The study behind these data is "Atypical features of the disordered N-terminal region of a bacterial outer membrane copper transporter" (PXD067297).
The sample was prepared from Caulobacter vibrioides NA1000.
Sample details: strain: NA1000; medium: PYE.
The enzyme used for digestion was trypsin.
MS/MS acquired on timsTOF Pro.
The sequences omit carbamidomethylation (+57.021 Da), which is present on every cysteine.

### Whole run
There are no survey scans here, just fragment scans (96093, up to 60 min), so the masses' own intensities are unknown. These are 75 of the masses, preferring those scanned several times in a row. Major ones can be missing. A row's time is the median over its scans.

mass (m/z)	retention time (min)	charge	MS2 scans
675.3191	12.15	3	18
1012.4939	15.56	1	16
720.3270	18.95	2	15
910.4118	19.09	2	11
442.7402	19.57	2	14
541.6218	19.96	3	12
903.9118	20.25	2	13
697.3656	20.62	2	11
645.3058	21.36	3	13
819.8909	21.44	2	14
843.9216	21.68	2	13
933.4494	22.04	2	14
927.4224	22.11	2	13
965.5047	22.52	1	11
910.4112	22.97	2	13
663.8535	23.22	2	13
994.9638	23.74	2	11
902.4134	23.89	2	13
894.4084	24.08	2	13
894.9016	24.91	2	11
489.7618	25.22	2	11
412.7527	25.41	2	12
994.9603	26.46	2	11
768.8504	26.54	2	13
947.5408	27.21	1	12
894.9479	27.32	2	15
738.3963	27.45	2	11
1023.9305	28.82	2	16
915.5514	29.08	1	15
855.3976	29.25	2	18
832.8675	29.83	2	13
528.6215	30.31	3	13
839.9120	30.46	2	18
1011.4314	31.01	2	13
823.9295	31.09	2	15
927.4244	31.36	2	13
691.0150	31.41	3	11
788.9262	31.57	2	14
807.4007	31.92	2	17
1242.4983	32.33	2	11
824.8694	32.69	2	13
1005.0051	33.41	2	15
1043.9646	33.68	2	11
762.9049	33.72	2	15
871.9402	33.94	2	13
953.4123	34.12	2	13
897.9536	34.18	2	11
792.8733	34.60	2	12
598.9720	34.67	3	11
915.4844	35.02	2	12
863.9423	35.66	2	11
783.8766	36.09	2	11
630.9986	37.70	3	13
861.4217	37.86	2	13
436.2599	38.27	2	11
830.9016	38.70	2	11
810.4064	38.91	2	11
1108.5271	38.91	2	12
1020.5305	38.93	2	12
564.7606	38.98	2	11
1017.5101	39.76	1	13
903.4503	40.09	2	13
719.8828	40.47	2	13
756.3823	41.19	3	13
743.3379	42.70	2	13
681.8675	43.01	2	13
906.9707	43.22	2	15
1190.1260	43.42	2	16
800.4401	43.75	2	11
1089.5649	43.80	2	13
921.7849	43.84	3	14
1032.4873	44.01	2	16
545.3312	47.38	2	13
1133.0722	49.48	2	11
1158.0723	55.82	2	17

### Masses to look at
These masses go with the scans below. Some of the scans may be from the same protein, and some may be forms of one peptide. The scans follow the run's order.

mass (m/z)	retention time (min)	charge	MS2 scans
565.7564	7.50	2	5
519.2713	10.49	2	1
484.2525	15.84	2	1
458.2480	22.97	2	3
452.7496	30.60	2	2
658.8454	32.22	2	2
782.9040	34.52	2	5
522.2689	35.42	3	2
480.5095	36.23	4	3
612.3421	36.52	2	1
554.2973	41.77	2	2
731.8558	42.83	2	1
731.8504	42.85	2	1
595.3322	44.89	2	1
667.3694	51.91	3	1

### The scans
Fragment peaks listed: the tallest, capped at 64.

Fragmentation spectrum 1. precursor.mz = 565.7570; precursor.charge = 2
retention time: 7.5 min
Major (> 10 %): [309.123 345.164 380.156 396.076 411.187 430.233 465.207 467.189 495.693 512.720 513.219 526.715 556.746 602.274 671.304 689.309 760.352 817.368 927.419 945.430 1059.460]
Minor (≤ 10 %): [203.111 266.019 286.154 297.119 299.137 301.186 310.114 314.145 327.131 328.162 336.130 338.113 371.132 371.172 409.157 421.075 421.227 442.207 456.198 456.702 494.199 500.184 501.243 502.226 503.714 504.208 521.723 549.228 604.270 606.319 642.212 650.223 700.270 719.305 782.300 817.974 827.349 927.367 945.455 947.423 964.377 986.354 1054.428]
Suggested sequence: ANQGASGDEGPK [0.99]
Protein: Adapter for ClpXP proteolysis of tmRNA-tagged proteins SspB (sspB, A0A0H3C8F2)
Fragment ions: y3 301.186, y4 430.233, y6 602.274, y7 689.309, y7 2+ 345.164, y8 760.352, y9 817.368, y10 945.430, y11 1059.460, b3 314.145, b4 371.172, b5 442.207, y7-H2O 671.304, y10-H2O 927.419, y11-NH3 2+ 521.723, b3-NH3 297.119, a3 286.154, prec-H2O 2+ 556.746

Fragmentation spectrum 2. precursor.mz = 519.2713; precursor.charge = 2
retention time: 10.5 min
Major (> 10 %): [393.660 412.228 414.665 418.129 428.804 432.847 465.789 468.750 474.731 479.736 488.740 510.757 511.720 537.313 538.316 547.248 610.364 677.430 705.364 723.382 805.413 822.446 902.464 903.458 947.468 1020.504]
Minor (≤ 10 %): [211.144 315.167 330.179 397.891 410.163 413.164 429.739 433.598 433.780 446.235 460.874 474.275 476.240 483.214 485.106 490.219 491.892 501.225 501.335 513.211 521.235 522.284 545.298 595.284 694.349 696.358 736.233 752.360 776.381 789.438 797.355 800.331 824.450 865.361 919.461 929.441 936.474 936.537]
Suggested sequence: TNVDAAYRK [0.98]
Protein: Beta-lactamase family protein (CCNA_03294, A0A0H3CB89)
Fragment ions: y4 537.313, y6 723.382, y7 822.446, y8 936.474, y8 2+ 468.750, b3 315.167, b5 501.225, y6-H2O 705.364, y7-NH3 805.413, y8-NH3 919.461, b4-NH3 413.164, b5-H2O 483.214, prec-NH3 2+ 510.757

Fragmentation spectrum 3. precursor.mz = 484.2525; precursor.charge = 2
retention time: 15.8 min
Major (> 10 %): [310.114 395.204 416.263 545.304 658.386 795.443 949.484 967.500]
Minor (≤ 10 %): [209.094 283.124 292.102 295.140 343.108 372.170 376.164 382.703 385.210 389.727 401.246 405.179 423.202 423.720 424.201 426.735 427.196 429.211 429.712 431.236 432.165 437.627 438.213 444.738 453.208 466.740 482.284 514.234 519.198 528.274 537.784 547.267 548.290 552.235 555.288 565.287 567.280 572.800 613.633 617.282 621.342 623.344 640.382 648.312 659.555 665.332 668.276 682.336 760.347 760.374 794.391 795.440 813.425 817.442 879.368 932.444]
Suggested sequence: DGHLELQR [0.99]
Protein: Lipoprotein-releasing system ATP-binding protein LolD 2 (lolD2, Q9A6Z7)
Fragment ions: y3 416.263, y4 545.304, y5 658.386, y6 795.443, y7 2+ 426.735, b3 310.114, b4 423.202, b5 552.235, b6 665.332, y4-NH3 528.274, y5-H2O 640.382, b3-H2O 292.102, a4 395.204, prec 967.500

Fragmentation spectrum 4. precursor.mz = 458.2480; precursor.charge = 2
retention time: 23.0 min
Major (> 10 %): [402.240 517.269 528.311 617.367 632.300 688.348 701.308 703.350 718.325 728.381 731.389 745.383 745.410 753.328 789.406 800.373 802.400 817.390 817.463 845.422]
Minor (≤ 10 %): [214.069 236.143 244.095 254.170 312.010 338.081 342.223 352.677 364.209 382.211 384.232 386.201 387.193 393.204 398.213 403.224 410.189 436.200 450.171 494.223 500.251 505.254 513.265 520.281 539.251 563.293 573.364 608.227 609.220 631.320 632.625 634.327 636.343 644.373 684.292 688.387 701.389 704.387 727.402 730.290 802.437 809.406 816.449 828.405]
Suggested sequence: IGIDDGAVR [0.99]
Protein: histidine kinase (CCNA_01352, A0A0H3C728)
Fragment ions: y4 402.240, y5 517.269, y6 632.300, y7 745.383, y8 802.400, y4-H2O 384.232, y5-NH3 500.251

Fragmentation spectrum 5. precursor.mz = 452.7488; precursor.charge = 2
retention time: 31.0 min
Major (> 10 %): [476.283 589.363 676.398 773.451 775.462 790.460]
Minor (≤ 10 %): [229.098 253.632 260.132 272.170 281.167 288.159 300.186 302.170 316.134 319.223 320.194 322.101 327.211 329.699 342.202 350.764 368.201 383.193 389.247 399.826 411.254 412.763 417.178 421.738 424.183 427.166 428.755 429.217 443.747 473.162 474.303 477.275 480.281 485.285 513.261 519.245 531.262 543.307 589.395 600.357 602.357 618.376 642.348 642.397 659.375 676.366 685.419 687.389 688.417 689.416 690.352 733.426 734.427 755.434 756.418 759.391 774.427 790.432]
Suggested sequence: MPSLSITR [0.99]
Protein: Lipoprotein signal peptidase (lspA, Q9AAA6)
Fragment ions: y3 389.247, y4 476.283, y5 589.363, y6 676.398, y7 773.451, b2 229.098, b3 316.134, b4 429.217, y6-NH3 659.375, y6-H2O 2+ 329.699, y7-H2O 755.434, y7-NH3 756.418, prec-H2O 2+ 443.747, int. SIT 302.170

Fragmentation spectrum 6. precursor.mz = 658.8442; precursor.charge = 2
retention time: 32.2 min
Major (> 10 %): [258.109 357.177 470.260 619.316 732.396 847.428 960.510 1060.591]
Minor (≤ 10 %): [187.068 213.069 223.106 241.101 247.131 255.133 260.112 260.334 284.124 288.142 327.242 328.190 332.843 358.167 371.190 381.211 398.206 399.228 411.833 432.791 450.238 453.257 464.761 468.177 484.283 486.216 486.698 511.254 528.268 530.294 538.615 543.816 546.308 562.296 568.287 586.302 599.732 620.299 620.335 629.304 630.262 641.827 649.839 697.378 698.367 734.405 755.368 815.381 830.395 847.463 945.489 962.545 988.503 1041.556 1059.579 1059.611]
Suggested sequence: DAAVIDIGSNSVR [0.99]
Protein: Exopolyphosphatase (ppx1, A0A0H3C928)
Fragment ions: y5 562.296, y6 619.316, y7 732.396, y8 847.428, y9 960.510, y10 1059.579, y10 2+ 530.294, b2 187.068, b3 258.109, b4 357.177, b5 470.260, b7 698.367, y8-NH3 830.395, prec-H2O 2+ 649.839

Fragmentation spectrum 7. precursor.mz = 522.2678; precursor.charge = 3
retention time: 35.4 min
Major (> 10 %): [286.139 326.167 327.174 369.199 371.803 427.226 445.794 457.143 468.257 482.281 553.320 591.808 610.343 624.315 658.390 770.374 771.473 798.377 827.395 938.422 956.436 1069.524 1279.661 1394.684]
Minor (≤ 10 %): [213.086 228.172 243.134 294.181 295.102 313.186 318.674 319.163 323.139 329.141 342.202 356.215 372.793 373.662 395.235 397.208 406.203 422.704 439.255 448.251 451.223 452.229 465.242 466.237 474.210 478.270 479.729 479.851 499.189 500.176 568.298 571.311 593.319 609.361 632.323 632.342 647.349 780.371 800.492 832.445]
Suggested sequence: GLDPLIEGCGALGHR [0.99]
Protein: Exopolyphosphatase (ppx1, A0A0H3C928)
Fragment ions: y3 369.199, y4 482.281, y5 553.320, y6 610.343, y7 770.374, y8 827.395, y9 956.436, y10 1069.524, y11 2+ 591.808, y12 1279.661, y12 3+ 427.226, y13 1394.684, b3 286.139, b6 609.361, y6-NH3 593.319, y9-H2O 938.422, b5-H2O 478.270, int. DP 213.086, int. IE 243.134, int. LIE 356.215, int. LDPL 439.255

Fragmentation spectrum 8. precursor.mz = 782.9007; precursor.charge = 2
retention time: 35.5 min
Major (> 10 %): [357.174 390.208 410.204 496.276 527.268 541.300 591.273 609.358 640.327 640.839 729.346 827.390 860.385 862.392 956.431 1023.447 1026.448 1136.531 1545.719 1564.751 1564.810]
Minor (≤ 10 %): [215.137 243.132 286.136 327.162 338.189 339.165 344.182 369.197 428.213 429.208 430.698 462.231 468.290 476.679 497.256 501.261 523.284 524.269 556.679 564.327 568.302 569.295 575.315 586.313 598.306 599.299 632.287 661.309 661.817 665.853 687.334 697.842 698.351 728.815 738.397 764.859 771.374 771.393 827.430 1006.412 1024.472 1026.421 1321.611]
The same neutral mass as scan 7, at another charge and at about the same time. Shared peaks include that scan's b3, b6, y3, y8 and y9.
Suggested sequence: GLDPLIEGCGALGHR [0.90]
Protein: Exopolyphosphatase (ppx1, A0A0H3C928)
Fragment ions: y3 369.197, y8 827.390, y9 956.431, y12 2+ 640.327, y13 2+ 697.842, b3 286.136, b5 496.276, b6 609.358, b7 738.397
Likely co-fragmented peptide: EINAIYMMAHSGAR/2 at m/z 782.38, with b2 243.132, b3 357.174, y4 390.208, b4 428.213, y5 527.268, y6 598.306, y7 729.346, y8 860.385, y9 1023.447, y10 1136.531, y12 1321.611

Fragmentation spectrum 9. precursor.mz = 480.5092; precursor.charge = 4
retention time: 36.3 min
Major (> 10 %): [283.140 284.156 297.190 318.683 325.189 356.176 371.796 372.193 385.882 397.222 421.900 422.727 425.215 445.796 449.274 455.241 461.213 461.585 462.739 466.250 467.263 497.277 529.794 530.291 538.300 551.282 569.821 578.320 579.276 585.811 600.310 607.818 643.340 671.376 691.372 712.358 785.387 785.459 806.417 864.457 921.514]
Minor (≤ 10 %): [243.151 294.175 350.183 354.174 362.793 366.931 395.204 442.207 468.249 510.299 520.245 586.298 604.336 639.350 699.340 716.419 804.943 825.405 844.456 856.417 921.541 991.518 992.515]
Suggested sequence: AAAPGGLPEPHHLYITFK [0.90]
Protein: Adapter for ClpXP proteolysis of tmRNA-tagged proteins SspB (sspB, A0A0H3C8F2)
Fragment ions: y5 671.376, y7 921.514, y8 2+ 529.794, y9 2+ 578.320, y9 3+ 385.882, y11 2+ 691.372, b6 425.215, b7 538.300, y15-H2O 2+ 844.456, b5-H2O 350.183, a6 397.222, int. APGG 283.140, int. PGGL 325.189, int. PEPH 461.213, int. PGGLPE 551.282

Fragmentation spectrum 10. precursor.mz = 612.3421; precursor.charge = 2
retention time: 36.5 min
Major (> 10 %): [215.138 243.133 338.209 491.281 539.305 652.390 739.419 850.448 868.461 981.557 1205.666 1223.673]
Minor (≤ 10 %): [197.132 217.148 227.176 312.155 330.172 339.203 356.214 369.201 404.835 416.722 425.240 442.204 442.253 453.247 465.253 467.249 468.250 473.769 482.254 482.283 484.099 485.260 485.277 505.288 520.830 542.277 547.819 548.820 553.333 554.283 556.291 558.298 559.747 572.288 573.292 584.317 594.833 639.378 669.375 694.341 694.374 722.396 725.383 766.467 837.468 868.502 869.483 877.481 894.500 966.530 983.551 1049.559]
Suggested sequence: ELLESLGLGHR [0.99]
Protein: Lipoprotein-releasing system ATP-binding protein LolD 2 (lolD2, Q9A6Z7)
Fragment ions: y3 369.201, y4 482.283, y5 539.305, y6 652.390, y7 739.419, y8 868.461, y9 981.557, y9 2+ 491.281, y10 2+ 547.819, b2 243.133, b3 356.214, b4 485.260, b5 572.288, b10 1049.559, y4-NH3 465.253, y7-NH3 722.396, y8-H2O 850.448, b3-H2O 338.209, b4-H2O 467.249, b5-H2O 554.283, b8-H2O 837.468, b9-H2O 894.500, a2 215.138, prec 1223.673, int. LL 227.176

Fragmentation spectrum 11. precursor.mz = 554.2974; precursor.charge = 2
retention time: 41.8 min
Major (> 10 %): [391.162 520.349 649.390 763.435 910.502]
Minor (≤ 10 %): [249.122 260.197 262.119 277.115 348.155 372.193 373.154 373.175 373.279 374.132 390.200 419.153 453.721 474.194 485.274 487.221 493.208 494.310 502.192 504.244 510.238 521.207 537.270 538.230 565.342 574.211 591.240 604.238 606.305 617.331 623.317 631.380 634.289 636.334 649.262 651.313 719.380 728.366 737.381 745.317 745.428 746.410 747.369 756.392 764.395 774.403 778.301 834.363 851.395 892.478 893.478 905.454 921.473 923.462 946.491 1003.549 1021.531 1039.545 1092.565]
Suggested sequence: AIWTVFNEK [0.90]
Protein: Exopolyphosphatase (ppx1, A0A0H3C928)
Fragment ions: y3 390.200, y4 537.270, y5 636.334, y6 737.381, y7 923.462, y3-H2O 372.193, y3-NH3 373.175, y6-H2O 719.380, y7-H2O 905.454, y7-NH3 2+ 453.721

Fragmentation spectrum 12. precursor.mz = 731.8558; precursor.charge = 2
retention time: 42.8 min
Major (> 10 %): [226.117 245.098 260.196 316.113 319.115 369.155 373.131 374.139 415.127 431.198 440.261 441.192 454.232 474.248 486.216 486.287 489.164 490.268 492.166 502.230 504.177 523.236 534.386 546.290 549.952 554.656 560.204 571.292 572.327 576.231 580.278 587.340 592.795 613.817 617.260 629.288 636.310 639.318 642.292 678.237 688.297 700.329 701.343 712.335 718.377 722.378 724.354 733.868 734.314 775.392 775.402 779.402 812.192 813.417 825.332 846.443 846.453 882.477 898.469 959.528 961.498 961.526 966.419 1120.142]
Suggested sequence: DAGEMLAGMTPELK [0.90]
Protein: Conserved ACT domain protein (CCNA_01928, A0A0H3C8J6)
Fragment ions: y2 260.196, y4 486.287, y5 587.340, y6 718.377, y7 775.402, y8 846.443, y9 959.528, b4 373.131, b5 504.177, b6 617.260, b7 688.297, y6-NH3 701.343, int. GEML 431.198

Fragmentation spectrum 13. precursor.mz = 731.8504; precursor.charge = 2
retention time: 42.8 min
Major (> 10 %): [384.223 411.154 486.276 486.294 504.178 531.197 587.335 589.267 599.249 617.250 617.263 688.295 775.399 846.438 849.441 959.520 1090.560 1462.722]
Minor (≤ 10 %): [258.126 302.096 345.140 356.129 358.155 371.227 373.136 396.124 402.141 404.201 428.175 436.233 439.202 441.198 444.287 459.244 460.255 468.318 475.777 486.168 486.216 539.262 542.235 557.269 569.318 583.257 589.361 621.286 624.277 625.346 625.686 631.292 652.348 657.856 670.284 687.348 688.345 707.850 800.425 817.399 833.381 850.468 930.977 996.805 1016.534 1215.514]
The same precursor as scan 12 and at about the same time. The peaks in common include that scan's b5, b6, b7, y4, y5, y7, y8 and y9.
Suggested sequence: DAGEMLAGMTPELK [0.90]
Protein: Conserved ACT domain protein (CCNA_01928, A0A0H3C8J6)
Fragment ions: y4 486.294, y5 587.335, y7 775.399, y8 846.438, y9 959.520, y10 1090.560, b4 373.136, b5 504.178, b6 617.263, b7 688.295, y3-H2O 371.227, y5-H2O 569.318, b5-H2O 486.168, b6-H2O 599.249, b7-H2O 670.284, a4 345.140, a6 589.267

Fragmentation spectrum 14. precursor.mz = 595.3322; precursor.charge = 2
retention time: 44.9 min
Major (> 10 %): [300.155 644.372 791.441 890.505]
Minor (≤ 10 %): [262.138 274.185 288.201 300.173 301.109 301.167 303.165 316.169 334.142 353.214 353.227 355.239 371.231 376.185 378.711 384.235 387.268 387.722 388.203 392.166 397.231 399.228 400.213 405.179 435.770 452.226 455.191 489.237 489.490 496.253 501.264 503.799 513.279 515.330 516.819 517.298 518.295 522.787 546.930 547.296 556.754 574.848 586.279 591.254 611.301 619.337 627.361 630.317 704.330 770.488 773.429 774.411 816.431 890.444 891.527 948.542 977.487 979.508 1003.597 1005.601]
Suggested sequence: ADLVFEQVLR [0.99]
Protein: Exopolyphosphatase (ppx1, A0A0H3C928)
Fragment ions: y2 288.201, y3 387.268, y4 515.330, y5 644.372, y6 791.441, y7 890.505, y8 1003.597, b3 300.155, b4 399.228, y6-H2O 773.429, y6-NH3 774.411, a4 371.231, int. VFE 376.185, int. FEQ 405.179

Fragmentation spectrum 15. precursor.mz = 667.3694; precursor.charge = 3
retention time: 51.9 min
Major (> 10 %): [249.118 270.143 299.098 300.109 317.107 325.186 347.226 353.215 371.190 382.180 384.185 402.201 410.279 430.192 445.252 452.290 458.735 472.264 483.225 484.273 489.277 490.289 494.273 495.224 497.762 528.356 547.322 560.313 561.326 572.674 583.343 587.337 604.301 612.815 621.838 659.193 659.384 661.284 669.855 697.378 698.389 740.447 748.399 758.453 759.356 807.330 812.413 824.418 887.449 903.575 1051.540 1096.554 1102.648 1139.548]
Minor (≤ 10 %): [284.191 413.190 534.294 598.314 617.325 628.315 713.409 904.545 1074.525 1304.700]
Suggested sequence: AVLEAVNPAETFVVATAAAR [0.90]
Protein: Exopolyphosphatase (ppx1, A0A0H3C928)
Fragment ions: y5 489.277, y6 560.313, y7 659.384, y8 758.453, b5 484.273, b6 583.343, b7 697.378, y8-H2O 740.447

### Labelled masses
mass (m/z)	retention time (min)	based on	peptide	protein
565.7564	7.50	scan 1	ANQGASGDEGPK	sspB
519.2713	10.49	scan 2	TNVDAAYRK	Beta-lactamase family protein (A0A0H3CB89)
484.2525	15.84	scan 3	DGHLELQR	lolD2
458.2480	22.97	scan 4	IGIDDGAVR	histidine kinase (A0A0H3C728)
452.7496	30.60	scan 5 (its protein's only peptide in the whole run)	MPSLSITR	lspA (rests on one peptide)
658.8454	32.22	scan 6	DAAVIDIGSNSVR	ppx1
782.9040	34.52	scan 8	GLDPLIEGCGALGHR	ppx1
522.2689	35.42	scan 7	GLDPLIEGCGALGHR	ppx1
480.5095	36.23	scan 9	AAAPGGLPEPHHLYITFK	sspB
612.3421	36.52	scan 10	ELLESLGLGHR	lolD2
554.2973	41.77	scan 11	AIWTVFNEK	ppx1
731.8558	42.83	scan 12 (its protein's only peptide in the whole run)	DAGEMLAGMTPELK	Conserved ACT domain protein (A0A0H3C8J6) (rests on one peptide)
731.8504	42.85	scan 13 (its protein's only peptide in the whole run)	DAGEMLAGMTPELK	Conserved ACT domain protein (A0A0H3C8J6) (rests on one peptide)
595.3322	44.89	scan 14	ADLVFEQVLR	ppx1
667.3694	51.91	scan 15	AVLEAVNPAETFVVATAAAR	ppx1

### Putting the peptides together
- Scans 1 and 9: 2 peptides of Adapter for ClpXP proteolysis of tmRNA-tagged proteins SspB (sspB, A0A0H3C8F2). These scans cover residues 32-49 and 141-152 of its 162 residues.
- Scans 3 and 10: 2 peptides of Lipoprotein-releasing system ATP-binding protein LolD 2 (lolD2, Q9A6Z7). These scans cover residues 128-138 and 220-227 of its 228 residues.
- Scans 6, 7, 8, 11, 14 and 15: 5 peptides of Exopolyphosphatase (ppx1, A0A0H3C928). These scans cover residues 8-20, 30-38, 70-89, 307-321 and 374-383 of its 499 residues.